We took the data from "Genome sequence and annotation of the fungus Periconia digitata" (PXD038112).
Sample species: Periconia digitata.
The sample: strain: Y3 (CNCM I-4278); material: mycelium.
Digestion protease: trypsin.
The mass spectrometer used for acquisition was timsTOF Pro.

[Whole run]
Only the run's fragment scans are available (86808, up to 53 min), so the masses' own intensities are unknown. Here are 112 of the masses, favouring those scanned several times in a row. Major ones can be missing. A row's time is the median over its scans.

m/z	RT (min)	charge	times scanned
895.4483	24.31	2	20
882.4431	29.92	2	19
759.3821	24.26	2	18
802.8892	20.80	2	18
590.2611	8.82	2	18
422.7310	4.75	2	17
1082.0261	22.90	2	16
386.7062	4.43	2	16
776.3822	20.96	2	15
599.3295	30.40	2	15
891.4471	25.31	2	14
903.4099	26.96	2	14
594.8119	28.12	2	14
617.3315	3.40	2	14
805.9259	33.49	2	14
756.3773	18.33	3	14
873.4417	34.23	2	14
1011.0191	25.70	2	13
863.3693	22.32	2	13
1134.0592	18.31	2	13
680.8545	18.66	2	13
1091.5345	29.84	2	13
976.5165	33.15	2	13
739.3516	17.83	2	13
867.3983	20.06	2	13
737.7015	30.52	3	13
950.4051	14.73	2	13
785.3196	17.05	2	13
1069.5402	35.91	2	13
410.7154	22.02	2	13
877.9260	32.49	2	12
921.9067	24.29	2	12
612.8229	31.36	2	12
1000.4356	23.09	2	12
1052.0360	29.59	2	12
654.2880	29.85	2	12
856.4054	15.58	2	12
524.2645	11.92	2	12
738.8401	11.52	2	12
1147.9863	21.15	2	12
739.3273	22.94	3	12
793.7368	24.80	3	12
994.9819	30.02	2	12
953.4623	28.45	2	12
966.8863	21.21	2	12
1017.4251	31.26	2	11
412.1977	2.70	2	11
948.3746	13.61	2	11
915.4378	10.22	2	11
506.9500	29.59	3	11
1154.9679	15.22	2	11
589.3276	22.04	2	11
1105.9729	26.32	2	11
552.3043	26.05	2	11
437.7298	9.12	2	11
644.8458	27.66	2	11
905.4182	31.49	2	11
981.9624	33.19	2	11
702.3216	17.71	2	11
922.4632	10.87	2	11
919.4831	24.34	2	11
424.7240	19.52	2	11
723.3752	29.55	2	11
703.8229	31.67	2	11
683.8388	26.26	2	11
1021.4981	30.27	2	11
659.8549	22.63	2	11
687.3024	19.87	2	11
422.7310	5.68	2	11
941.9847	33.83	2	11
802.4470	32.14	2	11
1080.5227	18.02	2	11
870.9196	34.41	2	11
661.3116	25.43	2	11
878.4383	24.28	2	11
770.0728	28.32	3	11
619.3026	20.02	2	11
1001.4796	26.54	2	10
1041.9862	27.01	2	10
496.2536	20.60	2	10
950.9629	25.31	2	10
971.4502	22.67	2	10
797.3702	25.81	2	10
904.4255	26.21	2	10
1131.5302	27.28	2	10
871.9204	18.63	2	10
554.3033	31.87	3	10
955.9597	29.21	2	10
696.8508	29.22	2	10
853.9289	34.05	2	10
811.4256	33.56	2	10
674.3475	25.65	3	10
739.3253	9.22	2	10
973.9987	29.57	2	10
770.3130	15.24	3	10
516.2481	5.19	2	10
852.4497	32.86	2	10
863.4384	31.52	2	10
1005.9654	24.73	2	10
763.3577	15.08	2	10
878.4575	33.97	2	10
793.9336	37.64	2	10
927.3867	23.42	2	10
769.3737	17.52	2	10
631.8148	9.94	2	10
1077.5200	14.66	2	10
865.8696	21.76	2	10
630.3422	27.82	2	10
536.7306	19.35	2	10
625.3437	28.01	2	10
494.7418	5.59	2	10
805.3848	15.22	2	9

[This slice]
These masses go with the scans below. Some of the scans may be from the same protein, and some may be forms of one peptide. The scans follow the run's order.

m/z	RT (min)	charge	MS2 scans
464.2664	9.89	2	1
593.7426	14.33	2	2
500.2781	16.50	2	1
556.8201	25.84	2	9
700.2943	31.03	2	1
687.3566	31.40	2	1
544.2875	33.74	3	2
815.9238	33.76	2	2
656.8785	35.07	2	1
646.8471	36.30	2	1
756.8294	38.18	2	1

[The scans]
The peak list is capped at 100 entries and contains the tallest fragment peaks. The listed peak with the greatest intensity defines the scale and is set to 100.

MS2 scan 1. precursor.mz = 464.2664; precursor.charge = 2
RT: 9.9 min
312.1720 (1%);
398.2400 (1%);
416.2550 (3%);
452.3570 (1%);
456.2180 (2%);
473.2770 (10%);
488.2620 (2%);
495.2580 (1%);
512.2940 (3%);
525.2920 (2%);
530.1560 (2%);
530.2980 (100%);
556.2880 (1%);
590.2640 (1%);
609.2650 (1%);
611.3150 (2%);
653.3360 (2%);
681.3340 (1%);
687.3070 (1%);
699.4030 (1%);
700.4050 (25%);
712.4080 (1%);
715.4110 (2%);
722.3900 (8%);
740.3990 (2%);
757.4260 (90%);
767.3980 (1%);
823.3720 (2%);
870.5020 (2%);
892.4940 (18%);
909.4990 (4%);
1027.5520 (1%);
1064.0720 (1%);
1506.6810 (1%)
Marked peaks: y5 = 473.28, y6 +G = 530.30, y8 +GI = 700.41, y9 +G = 757.43, b5 = 398.24, y9-NH3 = 740.40
Hits:
  AVGGIGAGLGR | fairly high, 85%
  other | very low, 15%
Protein: Uncharacterized protein (PDIGIT_LOCUS6229, A0A9W4UDU3)

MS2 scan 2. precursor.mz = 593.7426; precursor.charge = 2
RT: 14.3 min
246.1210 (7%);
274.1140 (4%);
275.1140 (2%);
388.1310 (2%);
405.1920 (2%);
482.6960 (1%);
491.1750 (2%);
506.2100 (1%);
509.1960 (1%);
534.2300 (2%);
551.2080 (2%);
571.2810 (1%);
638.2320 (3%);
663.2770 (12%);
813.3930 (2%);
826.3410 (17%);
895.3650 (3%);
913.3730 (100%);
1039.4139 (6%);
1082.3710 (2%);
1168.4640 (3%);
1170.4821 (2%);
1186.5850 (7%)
Marked peaks: y3 +EEK = 405.19, y4 +E = 534.23, y5 +E = 663.28, y6 +Y = 826.34, y7 +S = 913.37, b2 +SW = 274.11, y7-H2O = 895.37, b4-H2O = 506.21, a2 = 246.12, internal-EEE = 388.13
Hits:
  SWSYEEEEK | high, 99%
Protein: PABS domain-containing protein (PDIGIT_LOCUS5701, A0A9W4XIA6)

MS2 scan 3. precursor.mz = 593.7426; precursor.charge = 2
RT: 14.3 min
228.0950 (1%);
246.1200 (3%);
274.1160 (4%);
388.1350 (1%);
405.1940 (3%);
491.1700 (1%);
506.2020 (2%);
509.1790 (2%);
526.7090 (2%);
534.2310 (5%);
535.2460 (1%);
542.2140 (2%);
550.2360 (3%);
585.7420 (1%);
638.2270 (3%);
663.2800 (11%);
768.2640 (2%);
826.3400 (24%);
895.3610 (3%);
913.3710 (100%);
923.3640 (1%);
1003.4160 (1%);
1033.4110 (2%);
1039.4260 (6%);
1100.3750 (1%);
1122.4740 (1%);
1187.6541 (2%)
Same precursor as scan 2 and at about the same time. Recurring here: that scan's b2, y3, y4, y5, y6 and y7.
Marked peaks: y3 +EEK = 405.19, y4 +E = 534.23, y5 +E = 663.28, y6 +Y = 826.34, y7 +S = 913.37, b2 +SW = 274.12, y7-H2O = 895.36, b4-H2O = 506.20, a2 = 246.12, internal-EEE = 388.14
Hits:
  SWSYEEEEK | high, 99%
Protein: PABS domain-containing protein (PDIGIT_LOCUS5701, A0A9W4XIA6)

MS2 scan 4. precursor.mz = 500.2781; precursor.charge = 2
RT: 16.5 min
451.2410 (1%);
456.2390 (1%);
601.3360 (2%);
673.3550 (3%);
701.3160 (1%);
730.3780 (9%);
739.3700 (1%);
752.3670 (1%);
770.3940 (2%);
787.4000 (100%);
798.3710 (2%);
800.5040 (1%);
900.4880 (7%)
Marked peaks: y7 = 673.36, y8 +G = 730.38, y9 +G = 787.40, y10 +I = 900.49, y9-NH3 = 770.39
Hits:
  VIGGGDGGVLR | fairly high, 90%
Protein: PABS domain-containing protein (PDIGIT_LOCUS5701, A0A9W4XIA6)

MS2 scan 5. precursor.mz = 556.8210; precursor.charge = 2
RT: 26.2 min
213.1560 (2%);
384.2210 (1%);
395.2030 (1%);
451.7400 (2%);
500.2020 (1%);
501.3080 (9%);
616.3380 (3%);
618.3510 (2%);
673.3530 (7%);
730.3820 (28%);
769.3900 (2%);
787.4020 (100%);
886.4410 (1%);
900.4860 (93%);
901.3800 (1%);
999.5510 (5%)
Relative to scan 4, this peptide measures about 113.09 Da heavier. Recurring here: scan 4's y7, y8, y9 and y10.
Marked peaks: y5 = 501.31, y6 +D = 616.34, y7 +G = 673.35, y8 +G = 730.38, y9 +G = 787.40, y10 +I = 900.49, y11 +V = 999.55, b2 +LV = 213.16, y9-H2O = 769.39
Hits:
  LVIGGGDGGVLR | high, 99%
Protein: PABS domain-containing protein (PDIGIT_LOCUS5701, A0A9W4XIA6)

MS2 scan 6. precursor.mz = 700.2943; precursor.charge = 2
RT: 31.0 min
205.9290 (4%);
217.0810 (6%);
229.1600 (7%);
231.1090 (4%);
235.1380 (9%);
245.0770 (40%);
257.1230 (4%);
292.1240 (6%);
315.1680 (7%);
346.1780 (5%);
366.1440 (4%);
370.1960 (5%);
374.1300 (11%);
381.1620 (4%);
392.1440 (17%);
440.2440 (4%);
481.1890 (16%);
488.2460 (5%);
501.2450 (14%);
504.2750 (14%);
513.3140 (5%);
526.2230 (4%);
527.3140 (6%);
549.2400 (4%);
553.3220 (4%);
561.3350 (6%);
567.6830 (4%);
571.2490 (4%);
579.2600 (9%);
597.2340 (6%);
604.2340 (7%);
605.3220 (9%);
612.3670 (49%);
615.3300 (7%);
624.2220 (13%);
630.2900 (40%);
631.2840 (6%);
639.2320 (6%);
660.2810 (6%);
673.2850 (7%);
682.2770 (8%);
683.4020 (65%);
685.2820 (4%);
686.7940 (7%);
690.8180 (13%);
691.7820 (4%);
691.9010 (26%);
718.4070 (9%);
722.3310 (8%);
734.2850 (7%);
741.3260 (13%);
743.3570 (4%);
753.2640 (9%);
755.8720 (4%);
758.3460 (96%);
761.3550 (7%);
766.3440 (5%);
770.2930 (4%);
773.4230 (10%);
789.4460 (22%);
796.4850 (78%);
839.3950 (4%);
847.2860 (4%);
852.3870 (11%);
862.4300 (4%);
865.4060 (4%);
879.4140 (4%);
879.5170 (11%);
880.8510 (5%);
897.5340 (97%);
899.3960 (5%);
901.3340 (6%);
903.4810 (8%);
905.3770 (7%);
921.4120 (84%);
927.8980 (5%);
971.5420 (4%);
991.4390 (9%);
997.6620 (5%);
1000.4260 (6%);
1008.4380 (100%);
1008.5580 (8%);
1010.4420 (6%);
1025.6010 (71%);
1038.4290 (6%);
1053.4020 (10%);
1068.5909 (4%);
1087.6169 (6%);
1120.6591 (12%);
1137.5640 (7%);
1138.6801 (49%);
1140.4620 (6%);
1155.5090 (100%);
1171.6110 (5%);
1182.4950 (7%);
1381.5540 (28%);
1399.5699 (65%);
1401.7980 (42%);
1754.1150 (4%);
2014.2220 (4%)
Marked peaks: y2 +TH = 257.12, y4 +MI = 501.25, y5 +E = 630.29, y6 +Q = 758.35, y7 +Y = 921.41, y8 +S = 1008.44, y9 +F = 1155.51, b2 +DE = 245.08, b3 +F = 392.14, b6 +SYQ = 770.29, y6-NH3 = 741.33, b3-H2O = 374.13, b5-H2O = 624.22, b6-NH3 = 753.26, a2 = 217.08, prec-NH3++ = 691.78, prec = 1399.57, internal-MIT = 346.18, internal-FSYQ = 526.22
Hits:
  DEFSYQEMITH | high, 99%
Protein: PABS domain-containing protein (PDIGIT_LOCUS5701, A0A9W4XIA6)

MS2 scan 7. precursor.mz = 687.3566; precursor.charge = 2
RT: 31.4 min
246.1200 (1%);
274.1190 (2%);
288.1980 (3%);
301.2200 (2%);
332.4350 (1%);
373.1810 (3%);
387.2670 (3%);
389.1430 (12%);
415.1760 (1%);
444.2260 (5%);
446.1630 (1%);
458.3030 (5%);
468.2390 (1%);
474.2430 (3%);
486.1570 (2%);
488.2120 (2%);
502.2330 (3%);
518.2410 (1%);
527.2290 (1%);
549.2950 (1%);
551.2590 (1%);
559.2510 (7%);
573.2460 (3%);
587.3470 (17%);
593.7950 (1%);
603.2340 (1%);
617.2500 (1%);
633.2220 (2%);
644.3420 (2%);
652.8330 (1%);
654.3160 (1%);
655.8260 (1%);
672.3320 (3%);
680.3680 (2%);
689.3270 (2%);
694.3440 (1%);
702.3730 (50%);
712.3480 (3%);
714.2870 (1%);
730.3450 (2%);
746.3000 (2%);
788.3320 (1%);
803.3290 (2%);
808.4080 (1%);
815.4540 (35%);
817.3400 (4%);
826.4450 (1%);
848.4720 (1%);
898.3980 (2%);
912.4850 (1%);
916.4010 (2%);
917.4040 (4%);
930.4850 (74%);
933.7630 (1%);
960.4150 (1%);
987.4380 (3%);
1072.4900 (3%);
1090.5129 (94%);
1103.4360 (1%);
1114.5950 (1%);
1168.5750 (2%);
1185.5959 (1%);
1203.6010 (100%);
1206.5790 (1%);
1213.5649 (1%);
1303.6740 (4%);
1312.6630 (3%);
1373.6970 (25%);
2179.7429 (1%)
Marked peaks: y2 +IR = 288.20, y3 +V = 387.27, y4 +A = 458.30, y5 +E = 587.35, y6 +D = 702.37, y7 +I = 815.45, y8 +D = 930.49, y9 +C[Carbamidomethyl] = 1090.51, y10 +L = 1203.60, b4 = 444.23, b5 +D = 559.25, b6 +I = 672.33, b8 +DE = 916.40, b9 +A = 987.44, y8-H2O = 912.49, y9-H2O = 1072.49, y10-H2O = 1185.60, y10-NH3++ = 593.80, b6-H2O = 654.32, b8-H2O = 898.40, a6 = 644.34, prec = 1373.70, internal-LC[Carbamidomethyl] = 274.12, internal-LC[Carbamidomethyl]D = 389.14, internal-DEAV = 415.18, internal-VLC[Carbamidomethyl]D = 488.21, internal-LC[Carbamidomethyl]DI = 502.23
Hits:
  AVLC[Carbamidomethyl]DIDEAVIR | high, 99%
Protein: PABS domain-containing protein (PDIGIT_LOCUS5701, A0A9W4XIA6)

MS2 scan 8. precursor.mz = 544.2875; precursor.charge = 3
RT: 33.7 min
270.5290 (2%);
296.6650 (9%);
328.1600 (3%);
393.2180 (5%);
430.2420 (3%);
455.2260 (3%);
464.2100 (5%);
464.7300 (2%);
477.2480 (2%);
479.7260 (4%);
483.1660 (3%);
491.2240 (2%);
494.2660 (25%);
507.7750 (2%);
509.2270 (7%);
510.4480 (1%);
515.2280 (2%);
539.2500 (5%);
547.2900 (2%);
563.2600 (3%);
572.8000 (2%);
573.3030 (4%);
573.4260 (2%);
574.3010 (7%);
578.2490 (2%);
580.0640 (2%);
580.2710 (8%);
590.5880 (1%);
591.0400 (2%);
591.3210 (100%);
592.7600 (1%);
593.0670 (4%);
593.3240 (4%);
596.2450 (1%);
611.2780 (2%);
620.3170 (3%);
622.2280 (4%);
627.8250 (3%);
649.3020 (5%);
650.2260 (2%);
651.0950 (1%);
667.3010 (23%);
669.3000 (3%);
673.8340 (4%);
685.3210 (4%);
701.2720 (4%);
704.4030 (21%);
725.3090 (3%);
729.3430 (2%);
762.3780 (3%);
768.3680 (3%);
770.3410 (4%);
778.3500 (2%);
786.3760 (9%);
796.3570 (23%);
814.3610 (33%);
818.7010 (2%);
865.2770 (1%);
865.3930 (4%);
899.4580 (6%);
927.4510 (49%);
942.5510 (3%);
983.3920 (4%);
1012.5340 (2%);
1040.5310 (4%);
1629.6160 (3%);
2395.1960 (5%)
Marked peaks: y3 +FAR = 393.22, y4 +T = 494.27, y5 +P = 591.32, y6 +L = 704.40, b4 = 509.23, b5 +A = 580.27, b6 +S = 667.30, b7 +F = 814.36, b8 +I = 927.45, b9 +L = 1040.53, y4-NH3 = 477.25, y5-H2O = 573.30, y5-NH3 = 574.30, b4-H2O = 491.22, b6-H2O = 649.30, b7-H2O = 796.36, b8-H2O++ = 455.23, a7 = 786.38, a8 = 899.46, a9 = 1012.53
Hits:
  EIHEASFILPTFAR | high, 99%
Protein: PABS domain-containing protein (PDIGIT_LOCUS5701, A0A9W4XIA6)

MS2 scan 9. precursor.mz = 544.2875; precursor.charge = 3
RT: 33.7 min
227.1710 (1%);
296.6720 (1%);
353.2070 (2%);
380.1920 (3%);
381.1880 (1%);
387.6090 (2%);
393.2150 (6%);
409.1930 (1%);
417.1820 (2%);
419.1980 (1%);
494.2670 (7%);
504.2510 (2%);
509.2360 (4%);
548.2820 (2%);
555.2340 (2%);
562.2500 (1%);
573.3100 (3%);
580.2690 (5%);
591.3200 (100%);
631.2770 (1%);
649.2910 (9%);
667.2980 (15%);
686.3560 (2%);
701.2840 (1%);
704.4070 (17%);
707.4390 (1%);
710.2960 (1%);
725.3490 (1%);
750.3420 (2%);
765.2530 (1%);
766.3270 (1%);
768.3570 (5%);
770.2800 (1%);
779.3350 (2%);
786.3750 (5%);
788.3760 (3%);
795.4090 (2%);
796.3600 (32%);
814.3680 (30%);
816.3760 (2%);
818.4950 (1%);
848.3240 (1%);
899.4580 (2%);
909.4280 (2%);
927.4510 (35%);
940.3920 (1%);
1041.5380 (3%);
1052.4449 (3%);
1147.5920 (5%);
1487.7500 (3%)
Same precursor as scan 8 and at about the same time. Recurring here: that scan's b5, b6, b7, b8, y3, y4, y5 and y6.
Marked peaks: y3 +FAR = 393.22, y4 +T = 494.27, y5 +P = 591.32, y6 +L = 704.41, b3 +EIH = 380.19, b4 +E = 509.24, b5 +A = 580.27, b6 +S = 667.30, b7 +F = 814.37, b8 +I = 927.45, y5-H2O = 573.31, y12-NH3++ = 686.36, b5-H2O = 562.25, b6-H2O = 649.29, b7-H2O = 796.36, b8-H2O = 909.43, a7 = 786.38, a8 = 899.46
Hits:
  EIHEASFILPTFAR | high, 99%
Protein: PABS domain-containing protein (PDIGIT_LOCUS5701, A0A9W4XIA6)

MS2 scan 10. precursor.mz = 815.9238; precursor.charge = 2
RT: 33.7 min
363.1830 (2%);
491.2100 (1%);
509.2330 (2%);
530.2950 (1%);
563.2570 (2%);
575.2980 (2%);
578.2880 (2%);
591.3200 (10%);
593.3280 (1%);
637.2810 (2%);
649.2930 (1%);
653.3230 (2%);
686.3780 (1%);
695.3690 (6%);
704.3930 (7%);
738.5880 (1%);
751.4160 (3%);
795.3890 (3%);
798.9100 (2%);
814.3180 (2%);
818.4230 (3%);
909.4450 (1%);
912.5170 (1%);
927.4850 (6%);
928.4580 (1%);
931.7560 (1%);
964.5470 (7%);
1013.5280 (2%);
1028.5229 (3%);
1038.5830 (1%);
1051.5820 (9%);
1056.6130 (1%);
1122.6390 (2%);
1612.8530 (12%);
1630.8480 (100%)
Same neutral mass as scan 8, at another charge and at about the same time. The peaks in common include that scan's b4, y5 and y6.
Marked peaks: y5 = 591.32, y6 +L = 704.39, y8 +FI = 964.55, y9 +S = 1051.58, y10 +A = 1122.64, y13++ +IHE = 751.42, b4 = 509.23, b6-H2O = 649.29, b8-H2O = 909.45, prec = 1630.85
Hits:
  EIHEASFILPTFAR | fairly high, 90%
Protein: PABS domain-containing protein (PDIGIT_LOCUS5701, A0A9W4XIA6)

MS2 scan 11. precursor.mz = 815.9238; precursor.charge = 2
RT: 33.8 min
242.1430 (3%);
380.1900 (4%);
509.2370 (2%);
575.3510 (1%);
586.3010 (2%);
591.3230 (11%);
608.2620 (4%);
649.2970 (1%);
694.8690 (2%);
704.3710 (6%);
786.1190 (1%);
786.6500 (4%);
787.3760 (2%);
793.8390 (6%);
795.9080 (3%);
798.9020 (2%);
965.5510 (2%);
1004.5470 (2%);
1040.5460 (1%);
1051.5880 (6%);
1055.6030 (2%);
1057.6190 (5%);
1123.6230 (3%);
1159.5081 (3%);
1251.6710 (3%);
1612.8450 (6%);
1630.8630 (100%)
Same precursor as scan 10 and at about the same time. The peaks in common include that scan's b4, y5 and y9.
Marked peaks: y5 = 591.32, y9 = 1051.59, y11 +EA = 1251.67, y12++ +H = 694.87, b3 +EIH = 380.19, b4 +E = 509.24, b9 = 1040.55, b6-H2O = 649.30, prec = 1630.86
Hits:
  EIHEASFILPTFAR | fairly high, 90%
Protein: PABS domain-containing protein (PDIGIT_LOCUS5701, A0A9W4XIA6)

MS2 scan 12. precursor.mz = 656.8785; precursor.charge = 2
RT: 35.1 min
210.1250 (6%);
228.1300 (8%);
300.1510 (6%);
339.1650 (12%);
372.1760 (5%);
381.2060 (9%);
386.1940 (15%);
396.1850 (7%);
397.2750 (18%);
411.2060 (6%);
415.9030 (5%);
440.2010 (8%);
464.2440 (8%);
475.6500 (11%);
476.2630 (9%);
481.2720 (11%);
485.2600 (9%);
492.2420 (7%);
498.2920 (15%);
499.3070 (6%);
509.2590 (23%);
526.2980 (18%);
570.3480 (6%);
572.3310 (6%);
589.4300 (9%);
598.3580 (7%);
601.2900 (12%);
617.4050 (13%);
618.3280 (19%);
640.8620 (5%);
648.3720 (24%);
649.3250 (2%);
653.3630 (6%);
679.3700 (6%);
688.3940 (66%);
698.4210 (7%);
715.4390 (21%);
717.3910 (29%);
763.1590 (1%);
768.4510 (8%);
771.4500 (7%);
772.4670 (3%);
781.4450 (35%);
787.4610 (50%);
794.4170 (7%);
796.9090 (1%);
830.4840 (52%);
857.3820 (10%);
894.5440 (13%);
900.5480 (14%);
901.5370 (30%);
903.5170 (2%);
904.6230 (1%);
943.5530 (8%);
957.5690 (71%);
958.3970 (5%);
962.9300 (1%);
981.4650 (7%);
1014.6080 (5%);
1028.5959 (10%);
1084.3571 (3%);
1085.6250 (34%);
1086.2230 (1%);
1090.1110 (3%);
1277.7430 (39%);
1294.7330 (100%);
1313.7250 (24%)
Marked peaks: y6 = 688.39, y7 +V = 787.46, y8 +I = 900.55, y9 +G = 957.57, y10 +Q = 1085.63, b2 +QV = 228.13, b5 +QGI = 526.30, b2-H2O = 210.13, b3-NH3 = 339.17, b4-NH3 = 396.19, b7-NH3 = 679.37, prec-NH3++ = 648.37, internal-ADL = 300.15
Hits:
  QVQGIVADLLTR | fairly high, 90%
Protein: Uncharacterized protein (PDIGIT_LOCUS6229, A0A9W4UDU3)

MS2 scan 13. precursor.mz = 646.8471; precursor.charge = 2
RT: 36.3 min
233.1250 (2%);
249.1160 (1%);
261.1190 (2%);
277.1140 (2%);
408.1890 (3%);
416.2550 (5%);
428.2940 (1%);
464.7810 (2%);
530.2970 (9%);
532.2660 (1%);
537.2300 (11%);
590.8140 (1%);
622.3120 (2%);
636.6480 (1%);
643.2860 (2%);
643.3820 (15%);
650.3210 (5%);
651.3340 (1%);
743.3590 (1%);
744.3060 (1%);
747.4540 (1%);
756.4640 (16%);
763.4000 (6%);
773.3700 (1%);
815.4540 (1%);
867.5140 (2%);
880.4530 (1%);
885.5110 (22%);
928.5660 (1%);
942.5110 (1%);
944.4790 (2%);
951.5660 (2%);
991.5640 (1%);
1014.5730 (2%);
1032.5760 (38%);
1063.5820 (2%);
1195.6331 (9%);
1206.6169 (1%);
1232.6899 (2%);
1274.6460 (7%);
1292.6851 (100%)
Marked peaks: y4 = 416.26, y5 +N = 530.30, y6 +L = 643.38, y7 +L = 756.46, y8 +E = 885.51, y9 +F = 1032.58, y10 +Y = 1195.63, b2 +PY = 261.12, b3 +F = 408.19, b4 +E = 537.23, b5 +L = 650.32, b6 +L = 763.40, y8-H2O = 867.51, y9-H2O = 1014.57, a2 = 233.13, prec = 1292.69, internal-FE = 277.11
Hits:
  PYFELLNGALR | high, 99%
Protein: PABS domain-containing protein (PDIGIT_LOCUS5701, A0A9W4XIA6)

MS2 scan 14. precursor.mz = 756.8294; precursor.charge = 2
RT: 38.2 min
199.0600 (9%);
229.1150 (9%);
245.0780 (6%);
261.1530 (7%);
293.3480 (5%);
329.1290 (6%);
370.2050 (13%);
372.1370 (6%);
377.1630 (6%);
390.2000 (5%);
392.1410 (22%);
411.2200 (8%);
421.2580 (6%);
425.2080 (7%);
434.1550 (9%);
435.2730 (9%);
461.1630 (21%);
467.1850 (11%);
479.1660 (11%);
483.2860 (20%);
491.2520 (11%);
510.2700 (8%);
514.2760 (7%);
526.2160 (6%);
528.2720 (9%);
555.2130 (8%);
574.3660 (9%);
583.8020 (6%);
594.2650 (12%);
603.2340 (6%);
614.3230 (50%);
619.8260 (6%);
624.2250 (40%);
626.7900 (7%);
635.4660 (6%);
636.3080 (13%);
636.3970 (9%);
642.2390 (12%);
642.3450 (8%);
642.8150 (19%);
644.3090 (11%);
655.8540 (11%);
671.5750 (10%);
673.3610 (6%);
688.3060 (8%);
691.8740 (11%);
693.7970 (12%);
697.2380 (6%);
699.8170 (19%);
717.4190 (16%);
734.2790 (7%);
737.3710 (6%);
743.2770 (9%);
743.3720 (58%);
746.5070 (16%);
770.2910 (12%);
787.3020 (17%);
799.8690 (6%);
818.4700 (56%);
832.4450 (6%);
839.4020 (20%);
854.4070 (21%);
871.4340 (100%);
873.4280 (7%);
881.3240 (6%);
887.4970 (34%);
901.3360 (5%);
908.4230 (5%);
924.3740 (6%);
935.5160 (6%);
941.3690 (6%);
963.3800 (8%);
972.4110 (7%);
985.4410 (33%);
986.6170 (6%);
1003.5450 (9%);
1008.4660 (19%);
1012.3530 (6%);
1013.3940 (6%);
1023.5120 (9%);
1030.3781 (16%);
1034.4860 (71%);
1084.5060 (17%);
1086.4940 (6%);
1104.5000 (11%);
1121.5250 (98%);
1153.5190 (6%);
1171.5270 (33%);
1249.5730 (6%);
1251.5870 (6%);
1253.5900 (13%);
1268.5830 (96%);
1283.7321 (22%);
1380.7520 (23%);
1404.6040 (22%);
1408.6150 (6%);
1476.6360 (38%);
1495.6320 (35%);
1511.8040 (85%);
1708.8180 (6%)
Against scan 6, the neutral mass is about 113.07 Da heavier. Recurring here: scan 6's b2, b3 and b6. Moved by the same mass: that scan's y4 to 614.32 (y5 here), y5 to 743.37 (y6 here), y6 to 871.43 (y7 here), y7 to 1034.49 (y8 here), y8 to 1121.53 (y9 here).
Marked peaks: y3 +THL = 370.21, y4 +I = 483.29, y5 +M = 614.32, y6 +E = 743.37, y7 +Q = 871.43, y8 +Y = 1034.49, y9 +S = 1121.53, y10 +F = 1268.58, b2 +DE = 245.08, b3 +F = 392.14, b4 +S = 479.17, b5 +Y = 642.24, b6 +Q = 770.29, b8 +EM = 1030.38, y7-NH3 = 854.41, y9-NH3 = 1104.50, y10-NH3 = 1251.59, b4-H2O = 461.16, b5-H2O = 624.23, b7-H2O = 881.32, b8-H2O = 1012.35
Hits:
  DEFSYQEMITHL | high, 99%
Protein: PABS domain-containing protein (PDIGIT_LOCUS5701, A0A9W4XIA6)

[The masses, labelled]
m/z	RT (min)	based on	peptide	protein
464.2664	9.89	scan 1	AVGGIGAGLGR	Uncharacterized protein (A0A9W4UDU3)
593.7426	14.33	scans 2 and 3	SWSYEEEEK	PABS domain-containing protein (A0A9W4XIA6)
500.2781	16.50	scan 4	VIGGGDGGVLR	PABS domain-containing protein (A0A9W4XIA6)
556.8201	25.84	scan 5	LVIGGGDGGVLR	PABS domain-containing protein (A0A9W4XIA6)
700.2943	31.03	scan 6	DEFSYQEMITH	PABS domain-containing protein (A0A9W4XIA6)
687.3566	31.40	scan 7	AVLC[Carbamidomethyl]DIDEAVIR	PABS domain-containing protein (A0A9W4XIA6)
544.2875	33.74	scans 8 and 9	EIHEASFILPTFAR	PABS domain-containing protein (A0A9W4XIA6)
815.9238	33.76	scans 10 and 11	EIHEASFILPTFAR	PABS domain-containing protein (A0A9W4XIA6)
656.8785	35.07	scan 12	QVQGIVADLLTR	Uncharacterized protein (A0A9W4UDU3)
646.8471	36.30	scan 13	PYFELLNGALR	PABS domain-containing protein (A0A9W4XIA6)
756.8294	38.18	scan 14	DEFSYQEMITHL	PABS domain-containing protein (A0A9W4XIA6)

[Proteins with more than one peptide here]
- Scans 1 and 12: 2 peptides of Uncharacterized protein (PDIGIT_LOCUS6229, A0A9W4UDU3). These scans cover residues 82-93 and 127-137 of its 238 residues.
- Scans 2, 3, 4, 5, 6, 7, 8, 9, 10, 11, 13 and 14: 8 peptides of PABS domain-containing protein (PDIGIT_LOCUS5701, A0A9W4XIA6). These scans cover residues 119-130, 142-153, 164-175, 232-242, 310-318 and 326-339 of its 343 residues.